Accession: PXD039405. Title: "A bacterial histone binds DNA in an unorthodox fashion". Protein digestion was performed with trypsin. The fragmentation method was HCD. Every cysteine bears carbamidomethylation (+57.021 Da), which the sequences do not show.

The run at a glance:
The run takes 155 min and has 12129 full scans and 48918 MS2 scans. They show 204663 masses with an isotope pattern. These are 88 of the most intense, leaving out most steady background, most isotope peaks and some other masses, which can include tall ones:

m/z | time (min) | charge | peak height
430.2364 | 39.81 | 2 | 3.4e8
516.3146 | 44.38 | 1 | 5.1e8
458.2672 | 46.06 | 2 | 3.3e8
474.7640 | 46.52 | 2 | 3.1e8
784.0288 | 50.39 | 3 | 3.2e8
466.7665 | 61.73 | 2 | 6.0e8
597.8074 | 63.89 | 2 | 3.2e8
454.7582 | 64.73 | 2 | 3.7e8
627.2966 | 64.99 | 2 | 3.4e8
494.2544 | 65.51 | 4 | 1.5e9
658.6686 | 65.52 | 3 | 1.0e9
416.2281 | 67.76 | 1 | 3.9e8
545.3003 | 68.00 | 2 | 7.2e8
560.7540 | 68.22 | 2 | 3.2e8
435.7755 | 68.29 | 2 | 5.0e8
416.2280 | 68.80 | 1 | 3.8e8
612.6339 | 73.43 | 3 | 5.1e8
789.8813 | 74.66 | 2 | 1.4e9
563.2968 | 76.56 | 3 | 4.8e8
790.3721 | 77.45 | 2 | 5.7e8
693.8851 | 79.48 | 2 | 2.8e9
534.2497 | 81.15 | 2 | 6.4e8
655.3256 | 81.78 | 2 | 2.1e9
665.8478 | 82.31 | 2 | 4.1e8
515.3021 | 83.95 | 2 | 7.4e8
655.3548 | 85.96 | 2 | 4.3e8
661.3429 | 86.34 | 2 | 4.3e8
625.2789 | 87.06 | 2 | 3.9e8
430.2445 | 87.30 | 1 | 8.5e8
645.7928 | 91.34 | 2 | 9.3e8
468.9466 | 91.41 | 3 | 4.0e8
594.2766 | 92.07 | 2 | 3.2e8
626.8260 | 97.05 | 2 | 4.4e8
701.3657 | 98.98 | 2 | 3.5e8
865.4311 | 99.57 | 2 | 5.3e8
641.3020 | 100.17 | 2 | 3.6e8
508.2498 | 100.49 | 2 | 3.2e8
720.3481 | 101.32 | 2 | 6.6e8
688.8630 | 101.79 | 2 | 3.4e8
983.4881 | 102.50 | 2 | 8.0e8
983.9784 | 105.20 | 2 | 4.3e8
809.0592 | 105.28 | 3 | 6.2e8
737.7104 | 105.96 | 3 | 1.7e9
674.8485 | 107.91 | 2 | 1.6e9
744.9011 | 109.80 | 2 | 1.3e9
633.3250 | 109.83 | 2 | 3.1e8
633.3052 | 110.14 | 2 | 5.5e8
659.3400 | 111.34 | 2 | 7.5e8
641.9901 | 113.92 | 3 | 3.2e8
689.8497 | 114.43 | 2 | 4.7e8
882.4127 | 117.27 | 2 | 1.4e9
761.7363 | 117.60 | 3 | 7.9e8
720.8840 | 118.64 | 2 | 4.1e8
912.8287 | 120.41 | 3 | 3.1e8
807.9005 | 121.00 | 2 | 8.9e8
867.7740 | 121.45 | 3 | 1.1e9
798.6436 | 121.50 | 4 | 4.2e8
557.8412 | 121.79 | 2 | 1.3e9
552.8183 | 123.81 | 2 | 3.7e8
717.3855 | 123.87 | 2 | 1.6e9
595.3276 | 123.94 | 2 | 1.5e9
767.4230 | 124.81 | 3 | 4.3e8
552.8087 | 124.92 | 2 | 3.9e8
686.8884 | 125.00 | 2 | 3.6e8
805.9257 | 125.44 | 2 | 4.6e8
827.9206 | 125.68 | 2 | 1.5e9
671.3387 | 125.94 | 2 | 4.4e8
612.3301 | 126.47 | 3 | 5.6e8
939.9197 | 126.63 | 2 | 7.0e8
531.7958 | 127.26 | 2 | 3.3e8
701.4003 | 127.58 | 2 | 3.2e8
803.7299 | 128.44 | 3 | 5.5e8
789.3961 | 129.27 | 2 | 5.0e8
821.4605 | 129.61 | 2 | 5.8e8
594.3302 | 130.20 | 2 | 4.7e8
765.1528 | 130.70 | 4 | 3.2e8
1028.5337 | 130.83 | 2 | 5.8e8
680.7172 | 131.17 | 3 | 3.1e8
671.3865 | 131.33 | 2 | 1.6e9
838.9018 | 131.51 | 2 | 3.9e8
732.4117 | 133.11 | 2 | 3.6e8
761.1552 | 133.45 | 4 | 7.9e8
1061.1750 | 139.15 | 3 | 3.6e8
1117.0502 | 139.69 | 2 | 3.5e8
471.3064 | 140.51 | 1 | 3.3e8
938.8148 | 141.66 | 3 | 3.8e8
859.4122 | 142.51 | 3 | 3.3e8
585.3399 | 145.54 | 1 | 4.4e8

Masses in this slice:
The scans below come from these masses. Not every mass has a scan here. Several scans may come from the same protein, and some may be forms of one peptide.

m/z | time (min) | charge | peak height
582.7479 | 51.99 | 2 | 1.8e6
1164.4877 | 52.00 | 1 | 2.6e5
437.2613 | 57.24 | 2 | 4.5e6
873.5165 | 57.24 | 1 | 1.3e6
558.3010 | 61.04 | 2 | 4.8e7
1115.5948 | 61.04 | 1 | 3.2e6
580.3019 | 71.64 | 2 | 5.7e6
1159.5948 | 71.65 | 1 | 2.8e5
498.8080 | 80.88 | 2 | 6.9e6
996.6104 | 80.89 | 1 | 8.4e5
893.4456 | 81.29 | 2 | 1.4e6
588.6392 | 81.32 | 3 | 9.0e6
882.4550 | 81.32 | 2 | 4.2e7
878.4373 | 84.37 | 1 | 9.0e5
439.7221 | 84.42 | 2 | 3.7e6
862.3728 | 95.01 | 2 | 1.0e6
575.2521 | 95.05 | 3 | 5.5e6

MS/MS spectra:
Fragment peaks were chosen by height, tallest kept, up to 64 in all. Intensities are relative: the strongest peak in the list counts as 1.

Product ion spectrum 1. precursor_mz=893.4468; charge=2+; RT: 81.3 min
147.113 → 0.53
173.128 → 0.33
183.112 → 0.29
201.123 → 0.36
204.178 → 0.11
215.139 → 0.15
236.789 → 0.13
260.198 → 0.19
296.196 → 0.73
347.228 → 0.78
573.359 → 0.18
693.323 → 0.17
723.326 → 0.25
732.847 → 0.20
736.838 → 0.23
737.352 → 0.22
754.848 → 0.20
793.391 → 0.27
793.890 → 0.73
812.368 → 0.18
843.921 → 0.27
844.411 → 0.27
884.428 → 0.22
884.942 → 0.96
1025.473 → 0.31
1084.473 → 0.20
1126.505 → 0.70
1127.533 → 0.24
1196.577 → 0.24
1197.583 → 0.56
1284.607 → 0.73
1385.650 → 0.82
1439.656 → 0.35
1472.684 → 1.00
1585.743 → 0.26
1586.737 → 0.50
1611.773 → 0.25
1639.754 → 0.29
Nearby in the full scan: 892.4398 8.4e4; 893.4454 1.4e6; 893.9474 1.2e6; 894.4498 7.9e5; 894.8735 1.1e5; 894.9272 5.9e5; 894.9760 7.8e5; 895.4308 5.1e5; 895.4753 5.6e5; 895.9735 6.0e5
Assignment: VTLSTSATANVENESLK with a sodium ion in place of a proton (+21.982 Da) (unlocalised) - strong, 90%
From: Chalcone isomerase domain-containing protein (Bd1761, Q6MM80)
Peak assignments:
mz,ion
147.113,y1
260.198,y2
347.228,y3
1025.473,y9
1197.583,y11
1284.607,y12
1385.650,y13
693.323,y13²⁺
1472.684,y14
736.838,y14²⁺
1585.743,y15
793.391,y15²⁺
843.921,y16²⁺
201.123,b2
1196.577,b12
1439.656,b14
1639.754,b16
723.326,y6-H2O
183.112,b2-H2O
296.196,b3-H2O
173.128,a2
1611.773,a16
884.428,precursor-H2O²⁺
884.942,precursor-NH3²⁺
215.139,internal TL

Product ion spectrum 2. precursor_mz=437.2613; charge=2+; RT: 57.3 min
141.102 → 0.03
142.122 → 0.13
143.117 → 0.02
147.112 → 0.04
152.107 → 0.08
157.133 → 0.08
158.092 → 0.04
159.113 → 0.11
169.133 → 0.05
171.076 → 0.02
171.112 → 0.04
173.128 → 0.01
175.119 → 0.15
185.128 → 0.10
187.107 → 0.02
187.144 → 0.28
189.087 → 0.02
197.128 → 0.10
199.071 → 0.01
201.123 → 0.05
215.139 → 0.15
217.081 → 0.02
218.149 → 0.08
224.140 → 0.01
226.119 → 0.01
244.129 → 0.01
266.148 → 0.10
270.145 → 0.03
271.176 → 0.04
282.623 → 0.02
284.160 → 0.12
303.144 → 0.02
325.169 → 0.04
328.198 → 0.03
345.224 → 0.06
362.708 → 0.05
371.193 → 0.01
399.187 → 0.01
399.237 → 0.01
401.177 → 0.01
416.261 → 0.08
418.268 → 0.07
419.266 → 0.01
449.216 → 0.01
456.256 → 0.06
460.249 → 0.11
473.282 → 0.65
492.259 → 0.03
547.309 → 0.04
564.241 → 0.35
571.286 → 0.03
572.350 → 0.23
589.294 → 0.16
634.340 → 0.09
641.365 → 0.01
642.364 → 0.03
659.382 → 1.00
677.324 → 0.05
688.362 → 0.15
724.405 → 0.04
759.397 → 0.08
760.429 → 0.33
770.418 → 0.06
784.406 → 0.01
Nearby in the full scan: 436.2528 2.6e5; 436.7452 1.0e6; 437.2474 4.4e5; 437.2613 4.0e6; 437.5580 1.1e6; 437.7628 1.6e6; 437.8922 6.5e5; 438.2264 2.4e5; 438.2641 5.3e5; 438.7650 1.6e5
Assignment: LTSVGAGLR - very strong, 99%
From: Chalcone isomerase domain-containing protein (Bd1761, Q6MM80)
Peak assignments:
mz,ion
175.119,y1
345.224,y3
416.261,y4
473.282,y5
572.350,y6
659.382,y7
760.429,y8
215.139,b2
158.092,y1-NH3
271.176,y2-NH3
328.198,y3-NH3
399.237,y4-NH3
456.256,y5-NH3
197.128,b2-H2O
284.160,b3-H2O
187.144,a2
143.117,internal GL-CO
159.113,internal SV-CO
171.076,internal TS-H2O
171.112,internal GL
187.107,internal SV
189.087,internal TS
226.119,internal SVG-H2O
244.129,internal SVG
Likely interfering peptide: LAVEAVDR/2 at m/z 436.75, with b2 185.128, y4 460.249, y5 589.294, y6 688.362, y7 759.397

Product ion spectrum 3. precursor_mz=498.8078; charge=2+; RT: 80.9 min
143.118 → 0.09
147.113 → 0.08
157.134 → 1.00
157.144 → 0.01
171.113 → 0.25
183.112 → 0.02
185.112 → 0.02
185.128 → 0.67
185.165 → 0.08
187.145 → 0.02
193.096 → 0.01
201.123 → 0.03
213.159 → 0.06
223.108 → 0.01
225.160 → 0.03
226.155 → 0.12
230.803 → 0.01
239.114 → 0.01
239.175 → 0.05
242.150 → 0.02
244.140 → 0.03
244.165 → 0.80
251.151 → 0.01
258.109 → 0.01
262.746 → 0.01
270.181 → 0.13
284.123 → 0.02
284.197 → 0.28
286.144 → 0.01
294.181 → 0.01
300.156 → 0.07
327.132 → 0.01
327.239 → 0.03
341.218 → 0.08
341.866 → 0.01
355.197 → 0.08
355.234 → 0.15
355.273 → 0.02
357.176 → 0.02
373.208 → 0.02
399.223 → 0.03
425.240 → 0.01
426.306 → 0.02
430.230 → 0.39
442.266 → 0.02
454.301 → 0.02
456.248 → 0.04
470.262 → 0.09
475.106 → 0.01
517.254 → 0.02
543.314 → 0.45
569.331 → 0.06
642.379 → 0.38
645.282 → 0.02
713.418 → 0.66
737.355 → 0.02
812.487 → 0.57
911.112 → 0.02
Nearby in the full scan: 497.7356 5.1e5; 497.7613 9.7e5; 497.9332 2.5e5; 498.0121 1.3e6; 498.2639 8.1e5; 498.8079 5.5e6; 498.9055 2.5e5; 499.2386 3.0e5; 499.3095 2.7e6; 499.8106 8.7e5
Assignment: AIVAVIGEPK - very strong, 99%
From: Lipoprotein (Bd0050, Q6MRM5)
Peak assignments:
mz,ion
147.113,y1
244.165,y2
373.208,y3
430.230,y4
543.314,y5
642.379,y6
713.418,y7
812.487,y8
185.128,b2
284.197,b3
355.234,b4
454.301,b5
226.155,y2-H2O
355.197,y3-H2O
157.134,a2
327.239,a4
426.306,a5
143.118,internal VA-CO
171.113,internal VA
185.165,internal IV-CO
213.159,internal IV
270.181,internal VAV
284.123,internal GEP
300.156,internal IGE
341.218,internal AVIG
399.223,internal VIGE

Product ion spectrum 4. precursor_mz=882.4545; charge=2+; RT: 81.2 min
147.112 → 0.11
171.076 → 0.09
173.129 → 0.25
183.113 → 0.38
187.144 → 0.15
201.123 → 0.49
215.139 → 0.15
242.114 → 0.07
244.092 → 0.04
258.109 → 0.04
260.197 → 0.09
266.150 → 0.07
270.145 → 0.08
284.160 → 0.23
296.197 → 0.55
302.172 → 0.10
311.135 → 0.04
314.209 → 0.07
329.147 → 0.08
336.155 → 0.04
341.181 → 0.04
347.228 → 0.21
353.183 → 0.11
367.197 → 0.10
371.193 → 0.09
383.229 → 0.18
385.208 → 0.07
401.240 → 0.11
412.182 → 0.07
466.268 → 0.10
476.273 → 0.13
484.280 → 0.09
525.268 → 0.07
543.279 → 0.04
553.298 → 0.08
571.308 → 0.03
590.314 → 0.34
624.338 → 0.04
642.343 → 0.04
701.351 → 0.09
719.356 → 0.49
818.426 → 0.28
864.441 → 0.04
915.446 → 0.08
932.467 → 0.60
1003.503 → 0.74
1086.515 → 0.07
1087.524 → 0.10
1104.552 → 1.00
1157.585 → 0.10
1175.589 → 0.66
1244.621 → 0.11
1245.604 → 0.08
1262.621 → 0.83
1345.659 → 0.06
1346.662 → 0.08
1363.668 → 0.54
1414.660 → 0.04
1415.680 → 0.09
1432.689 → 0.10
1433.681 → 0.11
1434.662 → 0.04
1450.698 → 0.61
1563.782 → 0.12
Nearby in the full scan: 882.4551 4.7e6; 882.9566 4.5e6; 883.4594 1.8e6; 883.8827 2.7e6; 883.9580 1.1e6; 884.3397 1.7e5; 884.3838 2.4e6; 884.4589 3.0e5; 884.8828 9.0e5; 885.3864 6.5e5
Against scan 1, the neutral mass is about 21.98 Da lighter. Recurring here: that scan's b2, y1, y2 and y3. Shifted by that mass: scan 1's y9 to 1003.503, y11 to 1175.589, y12 to 1262.621, y13 to 1363.668, y14 to 1450.698.
Assignment: VTLSTSATANVENESLK - very strong, 99%
From: Chalcone isomerase domain-containing protein (Bd1761, Q6MM80)
Peak assignments:
mz,ion
147.112,y1
260.197,y2
347.228,y3
476.273,y4
590.314,y5
719.356,y6
818.426,y7
932.467,y8
1003.503,y9
1104.552,y10
1175.589,y11
1262.621,y12
1363.668,y13
1450.698,y14
1563.782,y15
201.123,b2
314.209,b3
401.240,b4
701.351,y6-H2O
915.446,y8-NH3
1087.524,y10-NH3
1244.621,y12-H2O
1245.604,y12-NH3
1345.659,y13-H2O
1432.689,y14-H2O
1433.681,y14-NH3
183.113,b2-H2O
296.197,b3-H2O
383.229,b4-H2O
484.280,b5-H2O
571.308,b6-H2O
642.343,b7-H2O
173.129,a2
187.144,internal TL-CO
215.139,internal TL
244.092,internal EN
284.160,internal TLS-H2O
302.172,internal TLS
1346.662,y13-H2O isotope

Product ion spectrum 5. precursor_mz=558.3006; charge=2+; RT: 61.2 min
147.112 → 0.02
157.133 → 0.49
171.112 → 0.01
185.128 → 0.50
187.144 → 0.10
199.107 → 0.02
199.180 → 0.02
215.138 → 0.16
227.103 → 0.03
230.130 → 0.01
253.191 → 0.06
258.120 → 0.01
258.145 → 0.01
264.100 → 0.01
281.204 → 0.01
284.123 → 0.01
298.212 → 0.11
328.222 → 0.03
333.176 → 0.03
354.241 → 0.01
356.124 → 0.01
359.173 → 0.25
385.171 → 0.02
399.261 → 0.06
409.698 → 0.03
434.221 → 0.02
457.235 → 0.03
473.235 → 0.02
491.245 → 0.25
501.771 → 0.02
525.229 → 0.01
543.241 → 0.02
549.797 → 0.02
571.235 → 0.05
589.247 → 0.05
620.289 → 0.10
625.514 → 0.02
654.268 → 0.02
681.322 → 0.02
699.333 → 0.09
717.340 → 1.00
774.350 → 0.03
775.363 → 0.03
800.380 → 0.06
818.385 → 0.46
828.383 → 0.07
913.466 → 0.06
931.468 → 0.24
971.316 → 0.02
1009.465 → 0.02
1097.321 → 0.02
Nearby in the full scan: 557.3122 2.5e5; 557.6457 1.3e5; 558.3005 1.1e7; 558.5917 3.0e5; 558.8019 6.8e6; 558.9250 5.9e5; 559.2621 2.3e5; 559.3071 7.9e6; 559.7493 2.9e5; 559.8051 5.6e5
Assignment: ALLTPEGTGEK - very strong, 99%
From: Chalcone isomerase domain-containing protein (Bd1761, Q6MM80)
Peak assignments:
mz,ion
147.112,y1
333.176,y3
434.221,y4
491.245,y5
620.289,y6
717.340,y7
359.173,y7²⁺
818.385,y8
409.698,y8²⁺
931.468,y9
185.128,b2
298.212,b3
399.261,b4
258.145,y2-H2O
473.235,y5-H2O
699.333,y7-H2O
800.380,y8-H2O
913.466,y9-H2O
457.235,y9-H2O²⁺
157.133,a2
171.112,internal TP-CO
187.144,internal LT-CO
199.107,internal TP
215.138,internal LT
227.103,internal PE
284.123,internal PEG
328.222,internal LLT
385.171,internal TPEG
571.235,internal PEGTGE

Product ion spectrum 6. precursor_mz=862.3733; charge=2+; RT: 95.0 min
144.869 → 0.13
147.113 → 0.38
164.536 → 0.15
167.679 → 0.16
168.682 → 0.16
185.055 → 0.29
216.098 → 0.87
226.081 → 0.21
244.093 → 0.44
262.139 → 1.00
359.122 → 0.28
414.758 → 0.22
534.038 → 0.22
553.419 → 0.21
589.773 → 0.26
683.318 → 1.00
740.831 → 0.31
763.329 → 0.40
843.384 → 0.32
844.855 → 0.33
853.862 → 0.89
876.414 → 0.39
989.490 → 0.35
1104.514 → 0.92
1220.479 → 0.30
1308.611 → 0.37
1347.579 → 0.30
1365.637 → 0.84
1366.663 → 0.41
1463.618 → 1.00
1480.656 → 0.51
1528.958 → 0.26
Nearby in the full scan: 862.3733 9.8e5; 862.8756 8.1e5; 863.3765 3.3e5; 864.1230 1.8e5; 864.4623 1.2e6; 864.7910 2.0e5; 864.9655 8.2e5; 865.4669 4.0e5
Assignment: NEDGGFDLLDRDDDK - very strong, 99%
From: Lipoprotein (Bd0050, Q6MRM5)
Peak assignments:
mz,ion
147.113,y1
262.139,y2
763.329,y6
876.414,y7
989.490,y8
1104.514,y9
1308.611,y11
1365.637,y12
683.318,y12²⁺
1480.656,y13
740.831,y13²⁺
244.093,b2
359.122,b3
1347.579,b12
1463.618,y13-NH3
226.081,b2-H2O
216.098,a2
853.862,precursor-NH3²⁺

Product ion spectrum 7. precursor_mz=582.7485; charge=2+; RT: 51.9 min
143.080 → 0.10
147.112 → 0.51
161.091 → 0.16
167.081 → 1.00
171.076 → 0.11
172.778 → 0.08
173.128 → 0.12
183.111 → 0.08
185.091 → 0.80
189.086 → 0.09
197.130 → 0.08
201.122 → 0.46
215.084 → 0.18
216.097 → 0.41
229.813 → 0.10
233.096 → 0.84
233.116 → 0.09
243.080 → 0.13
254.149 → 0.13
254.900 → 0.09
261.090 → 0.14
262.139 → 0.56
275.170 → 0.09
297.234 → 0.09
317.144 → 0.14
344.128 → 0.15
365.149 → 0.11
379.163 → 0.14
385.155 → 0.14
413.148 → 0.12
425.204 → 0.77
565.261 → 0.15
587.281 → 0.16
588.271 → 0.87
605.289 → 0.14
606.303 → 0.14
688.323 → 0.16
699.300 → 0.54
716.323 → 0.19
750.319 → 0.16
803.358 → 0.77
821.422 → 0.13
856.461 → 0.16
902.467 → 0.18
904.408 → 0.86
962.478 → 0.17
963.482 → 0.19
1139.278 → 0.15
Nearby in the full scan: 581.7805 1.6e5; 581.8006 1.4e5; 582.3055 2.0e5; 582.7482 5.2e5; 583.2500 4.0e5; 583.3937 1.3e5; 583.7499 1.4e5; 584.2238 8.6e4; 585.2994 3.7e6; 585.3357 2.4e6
Assignment: EMTSQYYDK - very strong, 99%
From: Lipoprotein (Bd0050, Q6MRM5)
Peak assignments:
mz,ion
147.112,y1
262.139,y2
425.204,y3
588.271,y4
716.323,y5
803.358,y6
904.408,y7
261.090,b2
699.300,y5-NH3
243.080,b2-H2O
344.128,b3-H2O
233.096,a2
161.091,internal TS-CO
171.076,internal TS-H2O
189.086,internal TS
216.097,internal SQ
317.144,internal TSQ
379.163,internal SQY

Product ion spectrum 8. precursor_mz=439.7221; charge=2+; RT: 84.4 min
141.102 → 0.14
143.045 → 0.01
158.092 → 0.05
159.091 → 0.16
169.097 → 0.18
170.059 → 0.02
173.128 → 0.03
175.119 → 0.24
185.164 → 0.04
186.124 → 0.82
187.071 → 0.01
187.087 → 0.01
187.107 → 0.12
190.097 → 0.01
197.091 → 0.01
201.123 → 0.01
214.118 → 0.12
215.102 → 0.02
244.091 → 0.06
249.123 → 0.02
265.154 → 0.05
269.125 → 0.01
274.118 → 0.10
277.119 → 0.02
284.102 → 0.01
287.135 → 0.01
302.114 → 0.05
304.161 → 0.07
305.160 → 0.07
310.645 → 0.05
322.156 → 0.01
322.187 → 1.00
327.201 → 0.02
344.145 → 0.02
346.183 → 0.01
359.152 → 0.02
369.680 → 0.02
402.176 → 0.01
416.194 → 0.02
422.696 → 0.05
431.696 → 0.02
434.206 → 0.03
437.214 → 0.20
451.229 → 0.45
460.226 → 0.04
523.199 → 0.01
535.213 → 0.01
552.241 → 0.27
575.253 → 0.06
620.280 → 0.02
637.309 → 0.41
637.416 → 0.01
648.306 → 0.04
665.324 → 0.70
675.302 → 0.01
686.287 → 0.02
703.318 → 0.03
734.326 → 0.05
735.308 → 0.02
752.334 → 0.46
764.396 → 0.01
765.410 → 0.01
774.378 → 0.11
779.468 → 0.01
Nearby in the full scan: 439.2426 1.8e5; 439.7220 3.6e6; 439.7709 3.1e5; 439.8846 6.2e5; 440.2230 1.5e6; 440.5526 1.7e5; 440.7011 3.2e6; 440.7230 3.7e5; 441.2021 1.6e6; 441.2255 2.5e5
Assignment: NVIDDFR - very strong, 98%
From: Lipoprotein (Bd0050, Q6MRM5)
Peak assignments:
mz,ion
175.119,y1
322.187,y2
437.214,y3
552.241,y4
665.324,y5
764.396,y6
214.118,b2
327.201,b3
158.092,y1-NH3
305.160,y2-NH3
535.213,y4-NH3
197.091,b2-NH3
186.124,a2
344.145,internal IDD
Likely interfering peptide: GADWFER/2 at m/z 440.70, with b3 244.091, y2 304.161, y3 451.229, y4 637.309, y5 752.334

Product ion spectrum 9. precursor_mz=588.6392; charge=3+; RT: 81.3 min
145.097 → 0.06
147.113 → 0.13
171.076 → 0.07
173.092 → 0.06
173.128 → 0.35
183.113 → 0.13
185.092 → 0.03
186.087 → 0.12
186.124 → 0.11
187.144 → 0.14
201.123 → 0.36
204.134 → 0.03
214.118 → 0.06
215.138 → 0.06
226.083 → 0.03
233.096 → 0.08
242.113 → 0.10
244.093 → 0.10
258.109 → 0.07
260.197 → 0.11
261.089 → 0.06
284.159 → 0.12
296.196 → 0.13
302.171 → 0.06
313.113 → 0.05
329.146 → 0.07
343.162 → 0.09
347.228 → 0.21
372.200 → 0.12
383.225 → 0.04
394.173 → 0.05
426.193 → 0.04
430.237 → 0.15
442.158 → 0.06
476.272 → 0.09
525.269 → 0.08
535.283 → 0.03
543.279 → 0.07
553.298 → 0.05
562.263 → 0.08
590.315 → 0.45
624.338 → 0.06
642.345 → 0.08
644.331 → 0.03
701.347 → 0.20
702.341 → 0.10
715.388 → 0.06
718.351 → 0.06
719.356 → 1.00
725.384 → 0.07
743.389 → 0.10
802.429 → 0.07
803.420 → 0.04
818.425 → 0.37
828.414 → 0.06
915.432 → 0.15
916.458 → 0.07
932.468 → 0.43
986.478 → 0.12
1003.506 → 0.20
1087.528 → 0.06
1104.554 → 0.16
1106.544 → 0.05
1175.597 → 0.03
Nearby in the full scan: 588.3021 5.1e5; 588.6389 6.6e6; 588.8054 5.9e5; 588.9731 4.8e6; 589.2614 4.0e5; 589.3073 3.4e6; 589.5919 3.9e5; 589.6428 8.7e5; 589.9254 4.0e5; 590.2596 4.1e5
Same neutral mass as scan 4, in a different charge state and at about the same time. The peaks in common include that scan's y4, y5, y6, y7, y8, y9, y10 and y11.
Assignment: VTLSTSATANVENESLK - very strong, 99%
From: Chalcone isomerase domain-containing protein (Bd1761, Q6MM80)
Peak assignments:
mz,ion
147.113,y1
260.197,y2
347.228,y3
476.272,y4
590.315,y5
719.356,y6
818.425,y7
932.468,y8
1003.506,y9
1104.554,y10
1175.597,y11
201.123,b2
701.347,y6-H2O
986.478,y9-NH3
1087.528,y10-NH3
183.113,b2-H2O
296.196,b3-H2O
383.225,b4-H2O
642.345,b7-H2O
743.389,b8-H2O
173.128,a2
145.097,internal AT-CO
173.092,internal AT
186.087,internal AN
186.124,internal NV-CO
187.144,internal TL-CO
214.118,internal NV
215.138,internal TL
226.083,internal EN-H2O
244.093,internal EN
284.159,internal TLS-H2O
302.171,internal TLS
343.162,internal NVE

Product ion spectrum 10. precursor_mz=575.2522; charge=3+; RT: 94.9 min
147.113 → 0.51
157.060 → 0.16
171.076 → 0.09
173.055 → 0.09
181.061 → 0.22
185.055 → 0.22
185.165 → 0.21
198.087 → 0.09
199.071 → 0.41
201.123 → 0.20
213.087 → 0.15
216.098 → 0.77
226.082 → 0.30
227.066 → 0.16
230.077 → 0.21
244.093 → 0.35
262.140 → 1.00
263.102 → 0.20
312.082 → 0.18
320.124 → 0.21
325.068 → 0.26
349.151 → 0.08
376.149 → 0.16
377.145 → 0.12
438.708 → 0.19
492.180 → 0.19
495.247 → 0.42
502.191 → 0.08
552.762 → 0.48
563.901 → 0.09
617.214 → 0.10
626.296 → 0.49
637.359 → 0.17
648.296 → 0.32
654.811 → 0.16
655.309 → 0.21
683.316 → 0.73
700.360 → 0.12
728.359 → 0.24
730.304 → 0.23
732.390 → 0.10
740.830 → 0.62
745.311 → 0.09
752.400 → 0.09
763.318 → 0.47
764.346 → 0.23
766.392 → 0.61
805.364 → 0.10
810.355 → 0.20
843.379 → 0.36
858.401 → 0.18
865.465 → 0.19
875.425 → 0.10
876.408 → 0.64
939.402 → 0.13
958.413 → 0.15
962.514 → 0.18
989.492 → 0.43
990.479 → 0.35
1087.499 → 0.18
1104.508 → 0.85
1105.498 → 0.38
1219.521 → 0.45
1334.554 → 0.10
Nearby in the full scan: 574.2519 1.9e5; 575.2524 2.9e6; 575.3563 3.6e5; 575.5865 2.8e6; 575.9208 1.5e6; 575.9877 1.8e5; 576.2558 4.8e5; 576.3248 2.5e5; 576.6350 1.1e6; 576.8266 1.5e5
Same neutral mass as scan 6, in a different charge state and at about the same time. The peaks in common include that scan's y1, y2, y6, y7, y8, y9, y12²⁺ and y13²⁺.
Assignment: NEDGGFDLLDRDDDK - very strong, 99%
From: Lipoprotein (Bd0050, Q6MRM5)
Peak assignments:
mz,ion
147.113,y1
262.140,y2
648.296,y5
763.318,y6
876.408,y7
438.708,y7²⁺
989.492,y8
495.247,y8²⁺
1104.508,y9
552.762,y9²⁺
626.296,y10²⁺
654.811,y11²⁺
683.316,y12²⁺
740.830,y13²⁺
805.364,y14²⁺
244.093,b2
745.311,y6-H2O
858.401,y7-H2O
1087.499,y9-NH3
226.082,b2-H2O
227.066,b2-NH3
216.098,a2
173.055,internal DG
230.077,internal DGG
263.102,internal FD
320.124,internal GFD
377.145,internal DGGF
502.191,internal DRDD
655.309,y11²⁺ isotope

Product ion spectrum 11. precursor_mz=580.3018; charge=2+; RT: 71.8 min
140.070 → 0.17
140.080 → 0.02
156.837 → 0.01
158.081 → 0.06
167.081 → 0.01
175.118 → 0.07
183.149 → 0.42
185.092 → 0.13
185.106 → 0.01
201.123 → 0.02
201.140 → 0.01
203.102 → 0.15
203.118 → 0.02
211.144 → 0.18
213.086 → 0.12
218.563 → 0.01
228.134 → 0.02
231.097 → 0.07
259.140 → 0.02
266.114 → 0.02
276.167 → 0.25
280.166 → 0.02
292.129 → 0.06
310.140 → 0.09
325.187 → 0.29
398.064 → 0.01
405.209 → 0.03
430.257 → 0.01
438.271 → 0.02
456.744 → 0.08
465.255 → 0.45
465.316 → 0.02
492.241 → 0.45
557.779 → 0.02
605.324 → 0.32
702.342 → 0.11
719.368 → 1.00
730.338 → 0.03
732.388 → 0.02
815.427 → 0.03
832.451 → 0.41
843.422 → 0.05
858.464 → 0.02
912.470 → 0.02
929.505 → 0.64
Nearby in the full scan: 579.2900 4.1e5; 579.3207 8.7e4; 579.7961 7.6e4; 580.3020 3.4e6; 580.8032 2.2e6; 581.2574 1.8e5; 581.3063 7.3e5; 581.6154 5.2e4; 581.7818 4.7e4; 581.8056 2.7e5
Assignment: ETPLNLSETR - very strong, 99%
From: Lipoprotein (Bd0050, Q6MRM5)
Peak assignments:
mz,ion
175.118,y1
276.167,y2
405.209,y3
492.241,y4
605.324,y5
719.368,y6
832.451,y7
929.505,y8
465.255,y8²⁺
231.097,b2
259.140,y2-NH3
702.342,y6-NH3
815.427,y7-NH3
912.470,y8-NH3
456.744,y8-NH3²⁺
213.086,b2-H2O
310.140,b3-H2O
203.102,a2
183.149,internal PL-CO
201.123,internal LS
211.144,internal PL
228.134,internal LN
325.187,internal PLN
438.271,internal PLNL

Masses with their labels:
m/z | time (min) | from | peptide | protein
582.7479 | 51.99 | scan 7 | EMTSQYYDK | Lipoprotein (Q6MRM5)
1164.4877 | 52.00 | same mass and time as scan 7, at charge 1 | EMTSQYYDK | Lipoprotein (Q6MRM5)
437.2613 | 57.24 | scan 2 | LTSVGAGLR | Chalcone isomerase domain-containing protein (Q6MM80)
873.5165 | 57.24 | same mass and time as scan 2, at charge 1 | LTSVGAGLR | Chalcone isomerase domain-containing protein (Q6MM80)
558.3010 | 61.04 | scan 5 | ALLTPEGTGEK | Chalcone isomerase domain-containing protein (Q6MM80)
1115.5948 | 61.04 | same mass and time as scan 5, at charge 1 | ALLTPEGTGEK | Chalcone isomerase domain-containing protein (Q6MM80)
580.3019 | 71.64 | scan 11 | ETPLNLSETR | Lipoprotein (Q6MRM5)
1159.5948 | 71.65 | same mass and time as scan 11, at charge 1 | ETPLNLSETR | Lipoprotein (Q6MRM5)
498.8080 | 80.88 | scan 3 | AIVAVIGEPK | Lipoprotein (Q6MRM5)
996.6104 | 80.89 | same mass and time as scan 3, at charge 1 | AIVAVIGEPK | Lipoprotein (Q6MRM5)
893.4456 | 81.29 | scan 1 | VTLSTSATANVENESLK + a sodium ion in place of a proton (+21.982 Da) (site open) | Chalcone isomerase domain-containing protein (Q6MM80)
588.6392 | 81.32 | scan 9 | VTLSTSATANVENESLK | Chalcone isomerase domain-containing protein (Q6MM80)
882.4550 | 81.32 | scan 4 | VTLSTSATANVENESLK | Chalcone isomerase domain-containing protein (Q6MM80)
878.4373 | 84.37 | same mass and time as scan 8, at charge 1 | NVIDDFR | Lipoprotein (Q6MRM5)
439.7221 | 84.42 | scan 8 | NVIDDFR | Lipoprotein (Q6MRM5)
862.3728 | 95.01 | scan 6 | NEDGGFDLLDRDDDK | Lipoprotein (Q6MRM5)
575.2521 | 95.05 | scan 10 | NEDGGFDLLDRDDDK | Lipoprotein (Q6MRM5)

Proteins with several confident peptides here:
- Scans 1, 2, 4, 5 and 9: 3 peptides of Chalcone isomerase domain-containing protein (Bd1761, Q6MM80). These scans cover residues 39-49 and 53-78 of its 232 residues.
- Scans 3, 6, 7, 8, 10 and 11: 5 peptides of Lipoprotein (Bd0050, Q6MRM5). These scans cover residues 29-38, 40-49, 57-65, 105-119 and 139-145 of its 147 residues.